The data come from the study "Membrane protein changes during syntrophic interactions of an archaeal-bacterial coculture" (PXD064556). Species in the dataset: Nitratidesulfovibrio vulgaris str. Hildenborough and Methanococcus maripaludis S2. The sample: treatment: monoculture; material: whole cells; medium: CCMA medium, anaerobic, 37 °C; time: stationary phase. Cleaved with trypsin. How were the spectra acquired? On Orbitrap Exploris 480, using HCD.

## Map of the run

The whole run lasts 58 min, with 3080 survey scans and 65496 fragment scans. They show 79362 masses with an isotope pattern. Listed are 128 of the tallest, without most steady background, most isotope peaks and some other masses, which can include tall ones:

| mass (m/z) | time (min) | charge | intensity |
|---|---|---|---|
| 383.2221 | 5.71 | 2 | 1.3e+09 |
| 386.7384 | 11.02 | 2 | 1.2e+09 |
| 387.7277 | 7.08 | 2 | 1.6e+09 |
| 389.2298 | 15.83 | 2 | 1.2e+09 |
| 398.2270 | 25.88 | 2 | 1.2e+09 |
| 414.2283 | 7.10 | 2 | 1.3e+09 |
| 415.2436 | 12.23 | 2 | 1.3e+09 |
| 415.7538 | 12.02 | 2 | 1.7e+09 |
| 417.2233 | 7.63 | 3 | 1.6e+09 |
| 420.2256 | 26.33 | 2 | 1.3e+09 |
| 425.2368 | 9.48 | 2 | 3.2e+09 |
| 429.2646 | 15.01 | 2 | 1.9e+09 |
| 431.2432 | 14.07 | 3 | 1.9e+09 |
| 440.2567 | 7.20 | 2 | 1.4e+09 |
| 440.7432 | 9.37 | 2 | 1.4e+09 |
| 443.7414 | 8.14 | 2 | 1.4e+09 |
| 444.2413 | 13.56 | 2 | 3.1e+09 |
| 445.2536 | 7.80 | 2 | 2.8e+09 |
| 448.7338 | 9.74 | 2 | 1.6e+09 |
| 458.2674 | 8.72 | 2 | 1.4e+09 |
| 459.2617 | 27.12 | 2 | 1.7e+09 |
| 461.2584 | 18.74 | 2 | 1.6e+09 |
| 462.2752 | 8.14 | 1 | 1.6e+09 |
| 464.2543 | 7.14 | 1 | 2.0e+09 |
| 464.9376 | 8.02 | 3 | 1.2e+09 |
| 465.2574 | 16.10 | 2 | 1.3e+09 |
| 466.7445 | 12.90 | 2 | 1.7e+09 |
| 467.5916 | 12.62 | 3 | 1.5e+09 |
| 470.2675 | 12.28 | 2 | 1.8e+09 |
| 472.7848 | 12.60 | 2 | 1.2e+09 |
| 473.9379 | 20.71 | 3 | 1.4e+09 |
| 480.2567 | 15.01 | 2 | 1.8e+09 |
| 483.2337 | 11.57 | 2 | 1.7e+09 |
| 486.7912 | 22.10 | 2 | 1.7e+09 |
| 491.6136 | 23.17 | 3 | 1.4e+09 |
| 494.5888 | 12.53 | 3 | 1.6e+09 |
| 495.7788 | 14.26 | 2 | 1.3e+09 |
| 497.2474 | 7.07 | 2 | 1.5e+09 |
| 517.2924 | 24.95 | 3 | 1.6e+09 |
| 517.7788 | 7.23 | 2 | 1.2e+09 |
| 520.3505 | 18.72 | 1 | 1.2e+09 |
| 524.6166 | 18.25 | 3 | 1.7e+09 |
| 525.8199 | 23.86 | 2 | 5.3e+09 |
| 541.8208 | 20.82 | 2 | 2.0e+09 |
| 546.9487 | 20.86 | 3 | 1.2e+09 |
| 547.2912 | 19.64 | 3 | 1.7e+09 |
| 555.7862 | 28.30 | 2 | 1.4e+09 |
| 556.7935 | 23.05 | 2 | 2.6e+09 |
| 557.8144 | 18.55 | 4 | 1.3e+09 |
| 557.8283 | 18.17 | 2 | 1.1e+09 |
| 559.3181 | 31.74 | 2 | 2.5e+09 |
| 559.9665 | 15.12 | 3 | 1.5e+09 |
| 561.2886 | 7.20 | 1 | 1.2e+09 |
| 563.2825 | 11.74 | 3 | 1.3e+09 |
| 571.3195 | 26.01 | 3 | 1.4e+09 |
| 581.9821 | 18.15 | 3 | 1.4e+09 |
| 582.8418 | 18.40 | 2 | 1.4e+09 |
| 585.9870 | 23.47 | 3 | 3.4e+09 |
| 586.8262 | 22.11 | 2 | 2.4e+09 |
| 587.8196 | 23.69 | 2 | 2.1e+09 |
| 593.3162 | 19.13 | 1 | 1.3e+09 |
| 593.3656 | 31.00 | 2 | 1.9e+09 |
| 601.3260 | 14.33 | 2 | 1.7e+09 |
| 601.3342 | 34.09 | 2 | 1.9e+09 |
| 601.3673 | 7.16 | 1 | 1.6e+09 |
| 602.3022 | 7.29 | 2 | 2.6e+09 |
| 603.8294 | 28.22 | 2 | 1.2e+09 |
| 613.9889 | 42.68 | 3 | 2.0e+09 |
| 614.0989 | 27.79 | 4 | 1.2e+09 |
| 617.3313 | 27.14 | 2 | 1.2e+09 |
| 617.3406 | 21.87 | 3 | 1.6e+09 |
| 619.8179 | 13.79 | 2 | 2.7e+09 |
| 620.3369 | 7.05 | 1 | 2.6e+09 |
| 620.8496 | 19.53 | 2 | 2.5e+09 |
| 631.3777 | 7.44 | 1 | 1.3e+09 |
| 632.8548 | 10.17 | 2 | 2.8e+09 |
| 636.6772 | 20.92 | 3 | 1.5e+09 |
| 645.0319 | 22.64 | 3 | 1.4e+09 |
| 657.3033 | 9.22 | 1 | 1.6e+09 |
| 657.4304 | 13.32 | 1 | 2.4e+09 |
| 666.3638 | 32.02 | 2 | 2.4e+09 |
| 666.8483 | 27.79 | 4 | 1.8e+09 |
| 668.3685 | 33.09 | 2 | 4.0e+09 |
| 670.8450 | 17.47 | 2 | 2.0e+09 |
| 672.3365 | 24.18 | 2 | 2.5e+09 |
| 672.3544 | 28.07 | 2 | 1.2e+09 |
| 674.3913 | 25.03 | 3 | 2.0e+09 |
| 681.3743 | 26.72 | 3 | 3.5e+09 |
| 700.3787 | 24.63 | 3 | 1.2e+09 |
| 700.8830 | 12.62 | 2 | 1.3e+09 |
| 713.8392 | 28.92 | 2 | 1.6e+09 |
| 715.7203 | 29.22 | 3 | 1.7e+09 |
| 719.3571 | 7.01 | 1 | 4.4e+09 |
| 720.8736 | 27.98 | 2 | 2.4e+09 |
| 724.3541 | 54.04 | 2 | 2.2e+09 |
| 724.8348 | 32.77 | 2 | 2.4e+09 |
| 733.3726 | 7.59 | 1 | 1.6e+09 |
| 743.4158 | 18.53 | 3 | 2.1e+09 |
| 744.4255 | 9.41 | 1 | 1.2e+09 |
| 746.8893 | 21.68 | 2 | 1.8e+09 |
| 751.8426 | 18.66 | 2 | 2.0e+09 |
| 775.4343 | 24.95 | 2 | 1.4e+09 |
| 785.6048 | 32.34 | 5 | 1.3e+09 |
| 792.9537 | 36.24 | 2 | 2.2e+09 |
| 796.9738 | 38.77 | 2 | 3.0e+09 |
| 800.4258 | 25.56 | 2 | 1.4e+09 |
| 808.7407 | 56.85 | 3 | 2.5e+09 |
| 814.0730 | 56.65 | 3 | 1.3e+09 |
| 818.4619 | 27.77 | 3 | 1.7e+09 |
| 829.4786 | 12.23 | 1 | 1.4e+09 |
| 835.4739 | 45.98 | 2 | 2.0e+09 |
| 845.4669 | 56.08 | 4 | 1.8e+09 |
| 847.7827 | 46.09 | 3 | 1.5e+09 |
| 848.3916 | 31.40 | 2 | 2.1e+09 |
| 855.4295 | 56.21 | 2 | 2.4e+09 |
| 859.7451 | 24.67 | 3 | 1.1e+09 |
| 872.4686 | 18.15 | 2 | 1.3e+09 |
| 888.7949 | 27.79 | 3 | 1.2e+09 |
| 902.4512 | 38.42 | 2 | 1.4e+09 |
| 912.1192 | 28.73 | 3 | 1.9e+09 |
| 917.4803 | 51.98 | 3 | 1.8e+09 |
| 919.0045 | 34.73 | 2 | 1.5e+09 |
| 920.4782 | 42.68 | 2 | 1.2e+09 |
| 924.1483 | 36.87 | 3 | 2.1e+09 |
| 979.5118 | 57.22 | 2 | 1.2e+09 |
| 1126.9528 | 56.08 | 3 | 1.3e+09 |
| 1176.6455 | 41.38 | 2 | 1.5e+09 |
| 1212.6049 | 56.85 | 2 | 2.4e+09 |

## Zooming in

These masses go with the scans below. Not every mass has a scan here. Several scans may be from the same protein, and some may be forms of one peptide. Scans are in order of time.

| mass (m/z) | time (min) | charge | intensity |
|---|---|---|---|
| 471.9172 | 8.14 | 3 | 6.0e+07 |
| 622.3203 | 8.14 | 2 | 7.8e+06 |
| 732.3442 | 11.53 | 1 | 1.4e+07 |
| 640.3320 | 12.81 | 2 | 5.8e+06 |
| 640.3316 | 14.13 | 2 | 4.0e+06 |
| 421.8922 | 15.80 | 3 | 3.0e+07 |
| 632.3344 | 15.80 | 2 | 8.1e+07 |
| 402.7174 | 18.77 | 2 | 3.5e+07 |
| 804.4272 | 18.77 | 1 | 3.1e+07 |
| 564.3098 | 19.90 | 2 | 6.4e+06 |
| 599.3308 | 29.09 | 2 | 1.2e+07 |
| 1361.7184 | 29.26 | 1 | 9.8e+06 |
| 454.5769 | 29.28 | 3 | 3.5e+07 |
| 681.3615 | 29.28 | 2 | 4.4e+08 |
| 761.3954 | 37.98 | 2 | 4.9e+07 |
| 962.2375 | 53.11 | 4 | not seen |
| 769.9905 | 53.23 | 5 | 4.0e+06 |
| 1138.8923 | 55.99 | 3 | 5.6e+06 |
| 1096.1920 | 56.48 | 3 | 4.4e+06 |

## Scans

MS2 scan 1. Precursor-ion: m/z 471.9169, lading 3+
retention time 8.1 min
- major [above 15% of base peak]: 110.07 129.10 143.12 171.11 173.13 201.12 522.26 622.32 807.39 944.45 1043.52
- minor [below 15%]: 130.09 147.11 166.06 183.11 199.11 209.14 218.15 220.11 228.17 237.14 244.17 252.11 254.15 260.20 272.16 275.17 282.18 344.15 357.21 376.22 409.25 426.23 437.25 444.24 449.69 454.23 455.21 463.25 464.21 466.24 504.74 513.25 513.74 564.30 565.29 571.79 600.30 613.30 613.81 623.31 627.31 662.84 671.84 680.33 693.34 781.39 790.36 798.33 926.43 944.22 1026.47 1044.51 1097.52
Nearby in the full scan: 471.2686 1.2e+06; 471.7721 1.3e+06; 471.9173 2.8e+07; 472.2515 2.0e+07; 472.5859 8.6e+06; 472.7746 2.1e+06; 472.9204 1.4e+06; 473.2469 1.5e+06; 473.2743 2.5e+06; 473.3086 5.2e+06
Annotation: 147.11: y1 | 218.15: y2 | 275.17: y3 | 376.22: y4 | 463.25: y5 | 564.30: y6 | 693.34: y7 | 807.39: y8 | 944.45: y9 | 1043.52: y10 | 522.26: y10²⁺ | 571.79: y11²⁺ | 622.32: y12²⁺ | 171.11: b2 | 272.16: b3 | 129.10: y1-H2O | 130.09: y1-NH3 | 201.12: y2-NH3 | 790.36: y8-NH3 | 926.43: y9-H2O | 464.21: y9-NH3²⁺ | 513.25: y10-H2O²⁺ | 513.74: y10-NH3²⁺ | 613.81: y12-NH3²⁺ | 662.84: y13-H2O²⁺ | 254.15: b3-H2O | 143.12: a2 | 244.17: a3 | 466.24: precursor-NH3³⁺ | 209.14: internal VH-CO | 237.14: internal VH | 437.25: internal TVVH | 110.07: immonium H
Putative peptide: AVTVVHNETSTGAK - 0.99
Protein: Aspartate aminotransferase (aspC, Q6M080)

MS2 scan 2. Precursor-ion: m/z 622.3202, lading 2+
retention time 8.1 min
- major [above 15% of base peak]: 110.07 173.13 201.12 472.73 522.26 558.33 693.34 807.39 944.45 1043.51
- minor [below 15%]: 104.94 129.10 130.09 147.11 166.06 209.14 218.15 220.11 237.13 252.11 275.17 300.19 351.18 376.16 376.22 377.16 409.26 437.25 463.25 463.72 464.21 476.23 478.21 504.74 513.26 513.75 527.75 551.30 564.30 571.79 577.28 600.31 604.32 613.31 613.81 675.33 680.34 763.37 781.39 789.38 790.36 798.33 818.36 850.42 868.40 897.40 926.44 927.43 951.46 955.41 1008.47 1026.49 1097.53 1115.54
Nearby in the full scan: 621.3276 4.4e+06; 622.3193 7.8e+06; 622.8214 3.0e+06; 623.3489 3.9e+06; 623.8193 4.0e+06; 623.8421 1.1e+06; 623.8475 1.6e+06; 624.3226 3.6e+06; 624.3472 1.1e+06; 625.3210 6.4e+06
Relative to scan 1, this peptide measures about 170.10 Da lighter. The two peak together, so the shorter may have broken off the longer in the ion source. The peaks in common include scan 1's y5, y6, y7, y8, y9, y10, y10²⁺ and y11²⁺.
Annotation: 147.11: y1 | 218.15: y2 | 275.17: y3 | 376.22: y4 | 463.25: y5 | 564.30: y6 | 693.34: y7 | 807.39: y8 | 944.45: y9 | 472.73: y9²⁺ | 1043.51: y10 | 522.26: y10²⁺ | 571.79: y11²⁺ | 201.12: b2 | 300.19: b3 | 437.25: b4 | 551.30: b5 | 680.34: b6 | 781.39: b7 | 1026.49: b10 | 513.75: b10²⁺ | 1097.53: b11 | 129.10: y1-H2O | 130.09: y1-NH3 | 675.33: y7-H2O | 789.38: y8-H2O | 790.36: y8-NH3 | 926.44: y9-H2O | 927.43: y9-NH3 | 463.72: y9-H2O²⁺ | 464.21: y9-NH3²⁺ | 513.26: y10-H2O²⁺ | 763.37: b7-H2O | 951.46: b9-H2O | 1008.47: b10-H2O | 504.74: b10-H2O²⁺ | 173.13: a2 | 409.26: a4 | 613.31: precursor-H2O²⁺ | 613.81: precursor-NH3²⁺ | 209.14: internal VH-CO | 237.13: internal VH | 252.11: internal HN | 351.18: internal VHN | 110.07: immonium H
Putative peptide: TVVHNETSTGAK - 0.99
Protein: Aspartate aminotransferase (aspC, Q6M080)

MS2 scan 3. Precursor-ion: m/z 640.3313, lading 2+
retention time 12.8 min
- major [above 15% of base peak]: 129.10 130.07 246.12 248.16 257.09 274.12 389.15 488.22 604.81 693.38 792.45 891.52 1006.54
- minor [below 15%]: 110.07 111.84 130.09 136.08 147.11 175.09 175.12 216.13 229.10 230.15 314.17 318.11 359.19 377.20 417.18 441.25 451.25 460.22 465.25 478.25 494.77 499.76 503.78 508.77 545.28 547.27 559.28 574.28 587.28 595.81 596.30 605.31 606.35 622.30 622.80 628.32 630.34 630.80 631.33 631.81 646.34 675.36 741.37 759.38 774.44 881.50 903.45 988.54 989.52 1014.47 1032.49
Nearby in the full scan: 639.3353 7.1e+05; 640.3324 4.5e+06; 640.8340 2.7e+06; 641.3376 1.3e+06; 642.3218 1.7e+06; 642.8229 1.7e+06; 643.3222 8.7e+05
Annotation: 147.11: y1 | 248.16: y2 | 478.25: y4 | 606.35: y5 | 693.38: y6 | 792.45: y7 | 891.52: y8 | 1006.54: y9 | 503.78: y9²⁺ | 604.81: y10²⁺ | 274.12: b2 | 389.15: b3 | 488.22: b4 | 129.10: y1-H2O | 130.09: y1-NH3 | 230.15: y2-H2O | 359.19: y3-H2O | 774.44: y7-H2O | 988.54: y9-H2O | 989.52: y9-NH3 | 494.77: y9-H2O²⁺ | 595.81: y10-H2O²⁺ | 596.30: y10-NH3²⁺ | 246.12: a2 | 460.22: a4 | 631.33: precursor-H2O²⁺ | 631.81: precursor-NH3²⁺ | 216.13: internal SK | 318.11: internal W(ox)D | 417.18: internal W(ox)DV
Putative peptide: AW(ox)DVVSKTETK - 0.90
Protein: Aspartate aminotransferase (aspC, Q6M080)

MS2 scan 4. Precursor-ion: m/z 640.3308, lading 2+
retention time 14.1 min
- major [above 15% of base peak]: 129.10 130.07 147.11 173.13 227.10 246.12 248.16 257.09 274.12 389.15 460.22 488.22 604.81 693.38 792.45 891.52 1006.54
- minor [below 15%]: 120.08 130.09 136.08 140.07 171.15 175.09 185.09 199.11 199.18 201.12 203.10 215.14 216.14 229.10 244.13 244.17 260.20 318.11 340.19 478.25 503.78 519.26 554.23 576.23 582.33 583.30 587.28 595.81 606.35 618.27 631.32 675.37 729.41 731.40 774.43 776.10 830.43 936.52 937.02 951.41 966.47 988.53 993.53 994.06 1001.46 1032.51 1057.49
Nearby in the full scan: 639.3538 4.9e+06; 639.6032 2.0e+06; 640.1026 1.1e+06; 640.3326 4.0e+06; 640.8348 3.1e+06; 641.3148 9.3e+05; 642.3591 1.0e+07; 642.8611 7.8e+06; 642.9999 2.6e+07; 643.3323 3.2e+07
Same precursor as scan 3. Recurring here: scan 3's y4, y5, y6, y7, y8, y9, y9²⁺ and y10²⁺.
Annotation: 147.11: y1 | 248.16: y2 | 478.25: y4 | 606.35: y5 | 693.38: y6 | 792.45: y7 | 891.52: y8 | 1006.54: y9 | 503.78: y9²⁺ | 604.81: y10²⁺ | 274.12: b2 | 389.15: b3 | 488.22: b4 | 587.28: b5 | 1032.51: b9 | 129.10: y1-H2O | 130.09: y1-NH3 | 675.37: y6-H2O | 774.43: y7-H2O | 988.53: y9-H2O | 595.81: y10-H2O²⁺ | 246.12: a2 | 460.22: a4 | 631.32: precursor-H2O²⁺ | 216.14: internal SK | 318.11: internal W(ox)D
Putative peptide: AW(ox)DVVSKTETK - 0.90
Protein: Aspartate aminotransferase (aspC, Q6M080)

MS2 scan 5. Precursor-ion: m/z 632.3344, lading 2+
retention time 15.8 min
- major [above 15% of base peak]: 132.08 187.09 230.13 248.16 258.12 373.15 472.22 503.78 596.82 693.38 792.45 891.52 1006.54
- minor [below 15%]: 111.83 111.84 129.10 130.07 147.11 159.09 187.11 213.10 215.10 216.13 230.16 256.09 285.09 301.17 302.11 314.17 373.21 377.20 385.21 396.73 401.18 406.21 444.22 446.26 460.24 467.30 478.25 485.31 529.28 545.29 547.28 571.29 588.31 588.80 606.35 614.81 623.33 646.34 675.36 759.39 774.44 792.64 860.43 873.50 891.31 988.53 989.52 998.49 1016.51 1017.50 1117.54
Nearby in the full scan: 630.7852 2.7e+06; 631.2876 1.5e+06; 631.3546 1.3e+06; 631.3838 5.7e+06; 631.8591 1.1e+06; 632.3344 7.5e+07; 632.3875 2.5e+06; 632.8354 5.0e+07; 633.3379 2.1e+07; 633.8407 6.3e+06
Against scan 4, the neutral mass is about 15.99 Da lighter. Recurring here: that scan's y2, y4, y5, y6, y7, y8, y9 and y9²⁺. Shifted by that mass: that scan's b2 to 258.12, b3 to 373.15, b4 to 472.22, b5 to 571.29, b9 to 1016.51.
Annotation: 147.11: y1 | 248.16: y2 | 377.20: y3 | 478.25: y4 | 606.35: y5 | 693.38: y6 | 792.45: y7 | 396.73: y7²⁺ | 891.52: y8 | 1006.54: y9 | 503.78: y9²⁺ | 596.82: y10²⁺ | 258.12: b2 | 373.15: b3 | 472.22: b4 | 571.29: b5 | 1016.51: b9 | 129.10: y1-H2O | 460.24: y4-H2O | 774.44: y7-H2O | 873.50: y8-H2O | 988.53: y9-H2O | 989.52: y9-NH3 | 588.31: y10-NH3²⁺ | 998.49: b9-H2O | 230.13: a2 | 444.22: a4 | 623.33: precursor-H2O²⁺ | 187.11: internal VS | 215.10: internal DV | 216.13: internal SK | 302.11: internal WD | 314.17: internal DVV | 401.18: internal WDV | 159.09: immonium W
Putative peptide: AWDVVSKTETK - 0.99
Protein: Aspartate aminotransferase (aspC, Q6M080)

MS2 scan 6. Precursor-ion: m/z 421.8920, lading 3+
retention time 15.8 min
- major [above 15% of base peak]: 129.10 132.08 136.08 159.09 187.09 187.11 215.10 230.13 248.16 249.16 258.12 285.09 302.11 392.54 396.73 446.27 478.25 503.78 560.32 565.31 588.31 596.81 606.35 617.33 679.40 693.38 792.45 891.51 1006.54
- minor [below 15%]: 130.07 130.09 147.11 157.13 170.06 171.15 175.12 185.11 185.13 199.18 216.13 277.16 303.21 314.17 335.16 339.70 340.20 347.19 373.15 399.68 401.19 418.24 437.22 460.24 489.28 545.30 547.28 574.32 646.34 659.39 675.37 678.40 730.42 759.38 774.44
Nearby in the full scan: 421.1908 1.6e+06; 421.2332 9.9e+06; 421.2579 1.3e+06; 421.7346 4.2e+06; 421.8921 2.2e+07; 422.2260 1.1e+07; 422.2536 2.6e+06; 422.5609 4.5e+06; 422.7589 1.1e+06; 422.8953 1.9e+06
The same neutral mass as scan 5, in a different charge state and at about the same time. Recurring here: scan 5's y5, y6, y7, y7²⁺, y8, y9, y9²⁺ and y10²⁺.
Annotation: 147.11: y1 | 248.16: y2 | 478.25: y4 | 606.35: y5 | 693.38: y6 | 347.19: y6²⁺ | 792.45: y7 | 396.73: y7²⁺ | 891.51: y8 | 1006.54: y9 | 503.78: y9²⁺ | 596.81: y10²⁺ | 258.12: b2 | 373.15: b3 | 129.10: y1-H2O | 130.09: y1-NH3 | 460.24: y4-H2O | 675.37: y6-H2O | 774.44: y7-H2O | 588.31: y10-NH3²⁺ | 230.13: a2 | 187.11: internal VS | 215.10: internal DV | 216.13: internal SK | 302.11: internal WD | 314.17: internal DVV | 159.09: immonium W
Putative peptide: AWDVVSKTETK - 0.99
Protein: Aspartate aminotransferase (aspC, Q6M080)

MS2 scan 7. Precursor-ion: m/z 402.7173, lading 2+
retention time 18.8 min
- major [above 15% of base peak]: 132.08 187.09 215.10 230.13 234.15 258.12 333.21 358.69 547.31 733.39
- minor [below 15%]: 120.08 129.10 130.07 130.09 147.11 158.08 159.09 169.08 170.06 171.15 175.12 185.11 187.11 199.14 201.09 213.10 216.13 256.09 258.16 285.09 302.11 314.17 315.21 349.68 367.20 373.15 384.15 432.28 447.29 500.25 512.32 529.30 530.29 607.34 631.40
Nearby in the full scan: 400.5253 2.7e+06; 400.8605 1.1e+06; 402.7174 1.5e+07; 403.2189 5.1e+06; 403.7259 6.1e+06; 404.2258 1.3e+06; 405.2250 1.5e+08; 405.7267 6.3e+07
Relative to scan 6, this peptide measures about 459.23 Da lighter. Recurring here: scan 6's b2, b3 and y1. Moved by the same mass, divided by the ion's charge: scan 6's y6 to 234.15 (y2 here), y7 to 333.21 (y3 here), y8 to 432.28 (y4 here), y9 to 547.31 (y5 here), y10²⁺ to 367.20 (y6²⁺ here).
Annotation: 147.11: y1 | 234.15: y2 | 333.21: y3 | 432.28: y4 | 547.31: y5 | 733.39: y6 | 367.20: y6²⁺ | 258.12: b2 | 373.15: b3 | 129.10: y1-H2O | 130.09: y1-NH3 | 216.13: y2-H2O | 315.21: y3-H2O | 529.30: y5-H2O | 530.29: y5-NH3 | 358.69: y6-NH3²⁺ | 230.13: a2 | 171.15: internal VV-CO | 187.11: internal VS | 199.14: internal VV | 215.10: internal DV | 302.11: internal WD | 314.17: internal DVV | 500.25: internal WDVV | 159.09: immonium W
Putative peptide: AWDVVSK - 0.99
Protein: Aspartate aminotransferase (aspC, Q6M080)

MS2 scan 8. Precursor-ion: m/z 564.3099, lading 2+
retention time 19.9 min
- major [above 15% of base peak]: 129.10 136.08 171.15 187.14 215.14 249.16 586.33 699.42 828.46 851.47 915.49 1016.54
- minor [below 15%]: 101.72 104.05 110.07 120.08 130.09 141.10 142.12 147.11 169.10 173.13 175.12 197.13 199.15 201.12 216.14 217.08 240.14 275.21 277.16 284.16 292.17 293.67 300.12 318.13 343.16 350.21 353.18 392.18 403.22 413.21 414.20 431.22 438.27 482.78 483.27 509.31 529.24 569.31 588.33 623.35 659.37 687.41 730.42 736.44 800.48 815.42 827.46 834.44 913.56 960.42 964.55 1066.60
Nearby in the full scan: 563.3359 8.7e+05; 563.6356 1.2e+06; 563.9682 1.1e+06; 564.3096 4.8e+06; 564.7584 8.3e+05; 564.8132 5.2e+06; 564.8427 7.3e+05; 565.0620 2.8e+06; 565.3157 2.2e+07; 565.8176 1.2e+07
Annotation: 147.11: y1 | 275.21: y2 | 438.27: y3 | 509.31: y4 | 623.35: y5 | 736.44: y6 | 851.47: y7 | 964.55: y8 | 482.78: y8²⁺ | 277.16: b2 | 392.18: b3 | 129.10: y1-H2O | 130.09: y1-NH3 | 834.44: y7-NH3 | 249.16: a2 | 343.16: internal DLN | 414.20: internal DLNA | 136.08: immonium Y
Putative peptide: YLDLNAYKK - 0.99
Protein: Aspartate aminotransferase (aspC, Q6M080)

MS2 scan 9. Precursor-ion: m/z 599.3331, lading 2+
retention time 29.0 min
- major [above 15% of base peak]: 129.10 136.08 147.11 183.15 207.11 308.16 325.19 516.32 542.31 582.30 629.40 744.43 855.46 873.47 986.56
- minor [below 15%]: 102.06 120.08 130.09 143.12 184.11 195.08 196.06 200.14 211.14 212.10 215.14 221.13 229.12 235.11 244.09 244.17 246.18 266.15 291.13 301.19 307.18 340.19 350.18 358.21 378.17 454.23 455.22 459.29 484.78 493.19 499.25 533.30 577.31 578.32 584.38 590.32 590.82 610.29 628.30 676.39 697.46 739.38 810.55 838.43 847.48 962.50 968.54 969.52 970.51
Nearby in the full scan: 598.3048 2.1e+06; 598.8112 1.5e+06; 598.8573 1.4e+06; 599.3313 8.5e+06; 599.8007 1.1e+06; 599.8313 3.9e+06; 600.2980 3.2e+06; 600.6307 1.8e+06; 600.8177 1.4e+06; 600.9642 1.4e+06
Annotation: 147.11: y1 | 246.18: y2 | 459.29: y4 | 516.32: y5 | 629.40: y6 | 744.43: y7 | 873.47: y8 | 986.56: y9 | 542.31: y10²⁺ | 212.10: b2 | 325.19: b3 | 454.23: b4 | 129.10: y1-H2O | 130.09: y1-NH3 | 855.46: y8-H2O | 968.54: y9-H2O | 484.78: y9-H2O²⁺ | 533.30: y10-H2O²⁺ | 195.08: b2-NH3 | 307.18: b3-H2O | 308.16: b3-NH3 | 184.11: a2 | 590.32: precursor-H2O²⁺ | 183.15: internal PI-CO | 211.14: internal PI | 229.12: internal DL | 340.19: internal PIE | 455.22: internal PIED | 102.06: immonium E | 590.82: precursor-H2O²⁺ M+1
Putative peptide: NPIEDLGNVVK - 0.99
Protein: Aspartate aminotransferase (aspC, Q6M080)

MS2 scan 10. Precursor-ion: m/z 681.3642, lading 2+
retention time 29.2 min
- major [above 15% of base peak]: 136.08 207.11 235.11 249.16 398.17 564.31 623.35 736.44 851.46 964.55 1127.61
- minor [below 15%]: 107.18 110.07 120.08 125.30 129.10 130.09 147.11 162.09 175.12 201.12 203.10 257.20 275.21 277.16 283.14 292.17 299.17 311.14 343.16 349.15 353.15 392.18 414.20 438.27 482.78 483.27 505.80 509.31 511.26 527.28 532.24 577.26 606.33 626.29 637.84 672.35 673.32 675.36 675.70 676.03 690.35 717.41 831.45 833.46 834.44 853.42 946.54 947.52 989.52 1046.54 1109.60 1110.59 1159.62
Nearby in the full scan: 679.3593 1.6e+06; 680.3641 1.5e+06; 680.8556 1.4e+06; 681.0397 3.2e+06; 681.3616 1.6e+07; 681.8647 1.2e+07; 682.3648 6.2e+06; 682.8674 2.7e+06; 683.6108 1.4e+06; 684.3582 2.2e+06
Relative to scan 8, the neutral mass is about 234.11 Da heavier. Shared peaks include scan 8's y2, y3, y4, y5, y6, y7, y8 and y8²⁺. Shifted by that mass: scan 8's b2 to 511.26 (b4 here), b3 to 626.29 (b5 here).
Annotation: 147.11: y1 | 275.21: y2 | 438.27: y3 | 509.31: y4 | 623.35: y5 | 736.44: y6 | 851.46: y7 | 964.55: y8 | 482.78: y8²⁺ | 1127.61: y9 | 564.31: y9²⁺ | 637.84: y10²⁺ | 235.11: b2 | 398.17: b3 | 511.26: b4 | 626.29: b5 | 853.42: b7 | 129.10: y1-H2O | 130.09: y1-NH3 | 257.20: y2-H2O | 606.33: y5-NH3 | 833.46: y7-H2O | 834.44: y7-NH3 | 946.54: y8-H2O | 947.52: y8-NH3 | 1109.60: y9-H2O | 1110.59: y9-NH3 | 207.11: a2 | 672.35: precursor-H2O²⁺ | 249.16: internal YL-CO | 277.16: internal YL | 283.14: internal FY-CO | 292.17: internal YK | 299.17: internal LNA | 311.14: internal FY | 343.16: internal DLN | 349.15: internal NAY | 392.18: internal YLD | 414.20: internal DLNA | 120.08: immonium F | 136.08: immonium Y
Putative peptide: SFYLDLNAYKK - 0.99
Protein: Aspartate aminotransferase (aspC, Q6M080)

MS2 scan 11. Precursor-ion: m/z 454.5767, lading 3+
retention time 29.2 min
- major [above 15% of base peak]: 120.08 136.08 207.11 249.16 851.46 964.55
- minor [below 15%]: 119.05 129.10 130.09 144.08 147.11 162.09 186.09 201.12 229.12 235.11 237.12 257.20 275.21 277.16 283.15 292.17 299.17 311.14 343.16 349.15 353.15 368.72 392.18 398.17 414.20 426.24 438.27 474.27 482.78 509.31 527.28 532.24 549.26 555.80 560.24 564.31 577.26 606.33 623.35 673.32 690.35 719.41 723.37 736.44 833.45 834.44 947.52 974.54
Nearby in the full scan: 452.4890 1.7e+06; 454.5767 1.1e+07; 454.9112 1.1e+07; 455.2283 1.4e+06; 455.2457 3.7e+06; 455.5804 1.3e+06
The same neutral mass as scan 10, at another charge and at about the same time. The peaks in common include that scan's y3, y4, y5, y6, y7, y8, y8²⁺ and y9²⁺.
Annotation: 147.11: y1 | 275.21: y2 | 438.27: y3 | 509.31: y4 | 623.35: y5 | 736.44: y6 | 368.72: y6²⁺ | 851.46: y7 | 426.24: y7²⁺ | 964.55: y8 | 482.78: y8²⁺ | 564.31: y9²⁺ | 235.11: b2 | 398.17: b3 | 129.10: y1-H2O | 130.09: y1-NH3 | 257.20: y2-H2O | 606.33: y5-NH3 | 719.41: y6-NH3 | 833.45: y7-H2O | 834.44: y7-NH3 | 947.52: y8-NH3 | 474.27: y8-NH3²⁺ | 555.80: y9-NH3²⁺ | 207.11: a2 | 186.09: internal NA | 201.12: internal LD-CO | 229.12: internal LD | 249.16: internal YL-CO | 277.16: internal YL | 283.15: internal FY-CO | 292.17: internal YK | 299.17: internal LNA | 311.14: internal FY | 343.16: internal DLN | 349.15: internal NAY | 392.18: internal YLD | 414.20: internal DLNA | 120.08: immonium F | 136.08: immonium Y
Putative peptide: SFYLDLNAYKK - 0.99
Protein: Aspartate aminotransferase (aspC, Q6M080)

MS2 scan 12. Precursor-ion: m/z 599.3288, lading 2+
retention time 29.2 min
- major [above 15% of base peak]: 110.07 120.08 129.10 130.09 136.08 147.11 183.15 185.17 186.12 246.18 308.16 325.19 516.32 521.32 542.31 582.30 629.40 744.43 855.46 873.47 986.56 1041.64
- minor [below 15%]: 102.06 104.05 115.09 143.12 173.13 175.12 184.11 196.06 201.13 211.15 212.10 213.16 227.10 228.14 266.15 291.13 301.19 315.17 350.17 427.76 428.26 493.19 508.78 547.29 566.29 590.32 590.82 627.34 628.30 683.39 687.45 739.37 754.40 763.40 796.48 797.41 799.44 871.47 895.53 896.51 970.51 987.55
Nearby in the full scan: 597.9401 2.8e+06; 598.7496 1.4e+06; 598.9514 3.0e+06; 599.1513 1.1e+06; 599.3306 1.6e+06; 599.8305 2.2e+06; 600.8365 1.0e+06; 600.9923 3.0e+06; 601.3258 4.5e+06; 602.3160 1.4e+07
The same precursor as scan 9 and at about the same time. Recurring here: scan 9's y1, y2, y5, y6, y7, y8, y9 and y10²⁺.
Annotation: 147.11: y1 | 246.18: y2 | 516.32: y5 | 629.40: y6 | 744.43: y7 | 873.47: y8 | 986.56: y9 | 542.31: y10²⁺ | 212.10: b2 | 325.19: b3 | 739.37: b7 | 129.10: y1-H2O | 130.09: y1-NH3 | 855.46: y8-H2O | 308.16: b3-NH3 | 184.11: a2 | 590.82: precursor-NH3²⁺ | 183.15: internal PI-CO | 211.15: internal PI | 102.06: immonium E
Putative peptide: NPIEDLGNVVK - 0.99
Protein: Aspartate aminotransferase (aspC, Q6M080)

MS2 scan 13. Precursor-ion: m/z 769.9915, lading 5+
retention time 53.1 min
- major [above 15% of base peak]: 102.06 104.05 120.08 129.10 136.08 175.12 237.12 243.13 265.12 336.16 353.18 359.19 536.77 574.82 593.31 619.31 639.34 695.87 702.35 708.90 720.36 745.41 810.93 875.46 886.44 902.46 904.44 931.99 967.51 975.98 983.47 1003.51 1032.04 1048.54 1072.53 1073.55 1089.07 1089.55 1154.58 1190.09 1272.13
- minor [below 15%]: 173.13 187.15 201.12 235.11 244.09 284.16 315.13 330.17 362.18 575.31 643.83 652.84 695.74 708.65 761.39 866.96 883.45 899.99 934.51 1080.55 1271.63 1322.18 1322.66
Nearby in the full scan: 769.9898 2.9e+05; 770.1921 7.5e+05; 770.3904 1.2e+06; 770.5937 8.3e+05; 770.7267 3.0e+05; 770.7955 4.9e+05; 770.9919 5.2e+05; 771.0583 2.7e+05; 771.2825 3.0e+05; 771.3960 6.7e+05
Annotation: 175.12: y1 | 574.82: y9²⁺ | 639.34: y10²⁺ | 695.87: y11²⁺ | 745.41: y12²⁺ | 810.93: y13²⁺ | 875.46: y14²⁺ | 931.99: y15²⁺ | 967.51: y16²⁺ | 1032.04: y17²⁺ | 1089.07: y18²⁺ | 1154.58: y19²⁺ | 1190.09: y20²⁺ | 1271.63: y21²⁺ | 359.19: b3 | 619.31: b5 | 720.36: b6 | 904.44: b8 | 1003.51: b9 | 652.84: b12²⁺ | 1080.55: y18-NH3²⁺ | 702.35: b6-H2O | 886.44: b8-H2O | 1072.53: b10-H2O | 536.77: b10-H2O²⁺ | 593.31: b11-H2O²⁺ | 643.83: b12-H2O²⁺ | 761.39: b14-NH3²⁺ | 983.47: b18-H2O²⁺ | 173.13: internal SL-CO | 201.12: internal SL | 235.11: internal YA | 237.12: internal YT-CO | 243.13: internal LE | 244.09: internal NE | 265.12: internal YT | 284.16: internal PSV | 315.13: internal NEA | 336.16: internal TYA | 102.06: immonium E | 104.05: immonium M | 120.08: immonium F | 136.08: immonium Y | 1272.13: y21²⁺ M+1
Putative peptide: KETPYTPSVSLTYAMNEALEMVLEEGLENRFKR - 0.99
Protein: Aspartate aminotransferase (aspC, Q6M080)

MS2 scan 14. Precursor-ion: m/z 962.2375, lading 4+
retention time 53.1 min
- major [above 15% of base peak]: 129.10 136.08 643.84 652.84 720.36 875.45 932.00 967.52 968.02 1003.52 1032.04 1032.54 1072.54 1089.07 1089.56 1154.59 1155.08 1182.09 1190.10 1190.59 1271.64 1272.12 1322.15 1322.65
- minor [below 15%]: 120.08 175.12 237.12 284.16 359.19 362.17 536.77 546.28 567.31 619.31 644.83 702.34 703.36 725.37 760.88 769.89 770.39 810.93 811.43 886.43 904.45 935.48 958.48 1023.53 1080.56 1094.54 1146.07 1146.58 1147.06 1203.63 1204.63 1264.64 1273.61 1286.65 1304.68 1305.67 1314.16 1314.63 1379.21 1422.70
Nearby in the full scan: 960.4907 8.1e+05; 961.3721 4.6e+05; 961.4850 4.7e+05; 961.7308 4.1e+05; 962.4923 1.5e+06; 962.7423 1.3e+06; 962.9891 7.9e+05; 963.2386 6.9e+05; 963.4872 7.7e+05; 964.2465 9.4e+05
The same neutral mass as scan 13, in a different charge state and at about the same time. Recurring here: scan 13's y14²⁺, y15²⁺, y16²⁺, y17²⁺, y18²⁺, y19²⁺, y20²⁺ and y21²⁺.
Annotation: 175.12: y1 | 810.93: y13²⁺ | 875.45: y14²⁺ | 932.00: y15²⁺ | 967.52: y16²⁺ | 1032.04: y17²⁺ | 1089.07: y18²⁺ | 1154.59: y19²⁺ | 1190.10: y20²⁺ | 1271.64: y21²⁺ | 1322.15: y22²⁺ | 359.19: b3 | 619.31: b5 | 720.36: b6 | 904.45: b8 | 1003.52: b9 | 1203.63: b11 | 1304.68: b12 | 652.84: b12²⁺ | 769.89: b14²⁺ | 1023.53: y17-NH3²⁺ | 1080.56: y18-NH3²⁺ | 1146.07: y19-NH3²⁺ | 702.34: b6-H2O | 886.43: b8-H2O | 1072.54: b10-H2O | 536.77: b10-H2O²⁺ | 1286.65: b12-H2O | 643.84: b12-H2O²⁺ | 725.37: b13-H2O²⁺ | 760.88: b14-H2O²⁺ | 284.16: internal PSV | 362.17: internal TPY | 120.08: immonium F | 136.08: immonium Y | 811.43: y13²⁺ M+1 | 968.02: y16²⁺ M+1 | 1032.54: y17²⁺ M+1 | 1146.58: y19-NH3²⁺ M+1 | 1155.08: y19²⁺ M+1 | 1204.63: b11 M+1 | 1322.65: y22²⁺ M+1
Putative peptide: KETPYTPSVSLTYAMNEALEMVLEEGLENRFKR - 0.99
Protein: Aspartate aminotransferase (aspC, Q6M080)

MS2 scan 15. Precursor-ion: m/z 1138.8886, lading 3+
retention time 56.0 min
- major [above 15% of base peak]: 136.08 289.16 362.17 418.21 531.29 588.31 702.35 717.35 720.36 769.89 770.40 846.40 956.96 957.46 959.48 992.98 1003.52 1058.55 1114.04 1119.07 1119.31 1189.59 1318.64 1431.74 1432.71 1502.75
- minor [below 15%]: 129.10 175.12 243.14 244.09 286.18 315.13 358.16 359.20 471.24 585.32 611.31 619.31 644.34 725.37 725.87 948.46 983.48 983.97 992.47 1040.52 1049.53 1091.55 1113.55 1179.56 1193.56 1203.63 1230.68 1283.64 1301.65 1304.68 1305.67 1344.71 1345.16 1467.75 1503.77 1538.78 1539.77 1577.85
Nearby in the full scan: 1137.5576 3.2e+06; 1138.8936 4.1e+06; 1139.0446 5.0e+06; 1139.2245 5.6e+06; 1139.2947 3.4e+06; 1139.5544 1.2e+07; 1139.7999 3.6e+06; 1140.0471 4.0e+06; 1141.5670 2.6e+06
Against scan 14, this peptide measures about 431.28 Da lighter. Shared peaks include scan 14's b3, b5, b6, b9, b11, b12, b14²⁺ and y1.
Annotation: 175.12: y1 | 289.16: y2 | 418.21: y3 | 531.29: y4 | 588.31: y5 | 717.35: y6 | 846.40: y7 | 959.48: y8 | 1058.55: y9 | 1189.59: y10 | 1318.64: y11 | 1431.74: y12 | 1502.75: y13 | 359.20: b3 | 619.31: b5 | 720.36: b6 | 1003.52: b9 | 1203.63: b11 | 1304.68: b12 | 1467.75: b13 | 1538.78: b14 | 769.89: b14²⁺ | 956.96: b17²⁺ | 992.47: b18²⁺ | 1113.55: b20²⁺ | 471.24: y8-H2O²⁺ | 702.35: b6-H2O | 725.37: b13-H2O²⁺ | 725.87: b13-NH3²⁺ | 983.48: b18-H2O²⁺ | 983.97: b18-NH3²⁺ | 243.14: internal LE | 244.09: internal NE | 315.13: internal NEA | 362.17: internal TPY | 585.32: internal PSVSLT | 136.08: immonium Y | 770.40: b14²⁺ M+1 | 957.46: b17²⁺ M+1 | 992.98: b18²⁺ M+1 | 1539.77: b14 M+1
Putative peptide: KETPYTPSVSLTYAMNEALEMVLEEGLENR - 0.99
Protein: Aspartate aminotransferase (aspC, Q6M080)

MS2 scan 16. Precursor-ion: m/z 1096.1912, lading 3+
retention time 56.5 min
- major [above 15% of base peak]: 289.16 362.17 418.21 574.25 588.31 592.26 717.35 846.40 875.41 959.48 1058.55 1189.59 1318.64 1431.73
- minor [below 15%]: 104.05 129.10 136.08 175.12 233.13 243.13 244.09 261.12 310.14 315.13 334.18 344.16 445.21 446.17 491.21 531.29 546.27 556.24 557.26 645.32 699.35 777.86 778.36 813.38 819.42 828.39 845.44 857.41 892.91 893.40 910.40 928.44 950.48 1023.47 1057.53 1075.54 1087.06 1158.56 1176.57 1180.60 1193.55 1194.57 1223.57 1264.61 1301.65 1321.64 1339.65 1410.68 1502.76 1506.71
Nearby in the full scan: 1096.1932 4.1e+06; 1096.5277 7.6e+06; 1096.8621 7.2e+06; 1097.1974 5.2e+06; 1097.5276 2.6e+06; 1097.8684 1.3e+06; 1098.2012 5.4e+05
Against scan 15, the neutral mass is about 128.09 Da lighter. Shared peaks include scan 15's y6, y7, y8, y9, y10, y11, y12 and y13. Moved by the same mass: scan 15's b5 to 491.21 (b4 here), b6 to 592.26 (b5 here), b9 to 875.41 (b8 here), b11 to 1075.54 (b10 here), b13 to 1339.65 (b12 here).
Annotation: 175.12: y1 | 289.16: y2 | 418.21: y3 | 531.29: y4 | 588.31: y5 | 717.35: y6 | 846.40: y7 | 959.48: y8 | 1058.55: y9 | 1189.59: y10 | 1318.64: y11 | 1431.73: y12 | 1502.76: y13 | 491.21: b4 | 592.26: b5 | 875.41: b8 | 1075.54: b10 | 1339.65: b12 | 1410.68: b13 | 699.35: y6-H2O | 828.39: y7-H2O | 310.14: b3-H2O | 574.25: b5-H2O | 857.41: b8-H2O | 1057.53: b10-H2O | 1158.56: b11-H2O | 1321.64: b12-H2O | 233.13: internal PY-CO | 243.13: internal LE | 244.09: internal NE | 261.12: internal PY | 315.13: internal NEA | 344.16: internal TPY-H2O | 362.17: internal TPY | 445.21: internal ALEM | 446.17: internal AMNE | 645.32: internal PYTPSV | 104.05: immonium M | 136.08: immonium Y
Putative peptide: ETPYTPSVSLTYAMNEALEMVLEEGLENR - 0.99
Protein: Aspartate aminotransferase (aspC, Q6M080)

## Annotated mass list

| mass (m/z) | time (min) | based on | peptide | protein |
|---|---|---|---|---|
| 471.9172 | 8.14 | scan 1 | AVTVVHNETSTGAK | aspC |
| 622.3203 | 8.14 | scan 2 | TVVHNETSTGAK | aspC |
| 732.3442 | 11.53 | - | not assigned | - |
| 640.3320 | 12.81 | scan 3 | AW(ox)DVVSKTETK | aspC |
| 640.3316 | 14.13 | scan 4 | AW(ox)DVVSKTETK | aspC |
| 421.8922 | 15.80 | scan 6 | AWDVVSKTETK | aspC |
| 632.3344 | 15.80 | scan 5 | AWDVVSKTETK | aspC |
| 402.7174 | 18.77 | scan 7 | AWDVVSK | aspC |
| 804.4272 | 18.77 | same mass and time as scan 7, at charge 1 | AWDVVSK | aspC |
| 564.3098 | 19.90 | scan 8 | YLDLNAYKK | aspC |
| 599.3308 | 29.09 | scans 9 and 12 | NPIEDLGNVVK | aspC |
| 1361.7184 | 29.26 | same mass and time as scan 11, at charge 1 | SFYLDLNAYKK | aspC |
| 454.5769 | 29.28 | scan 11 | SFYLDLNAYKK | aspC |
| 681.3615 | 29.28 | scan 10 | SFYLDLNAYKK | aspC |
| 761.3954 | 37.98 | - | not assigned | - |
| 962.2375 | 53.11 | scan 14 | KETPYTPSVSLTYAMNEALEMVLEEGLENRFKR | aspC |
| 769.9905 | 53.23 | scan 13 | KETPYTPSVSLTYAMNEALEMVLEEGLENRFKR | aspC |
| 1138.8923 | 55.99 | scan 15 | KETPYTPSVSLTYAMNEALEMVLEEGLENR | aspC |
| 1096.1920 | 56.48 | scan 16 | ETPYTPSVSLTYAMNEALEMVLEEGLENR | aspC |

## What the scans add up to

- Scans 1, 2, 3, 4, 5, 6, 7, 8, 9, 10, 11, 12, 13, 14, 15 and 16: 10 peptides of Aspartate aminotransferase (aspC, Q6M080). These scans cover residues 135-159, 211-232 and 238-270 of its 382 residues.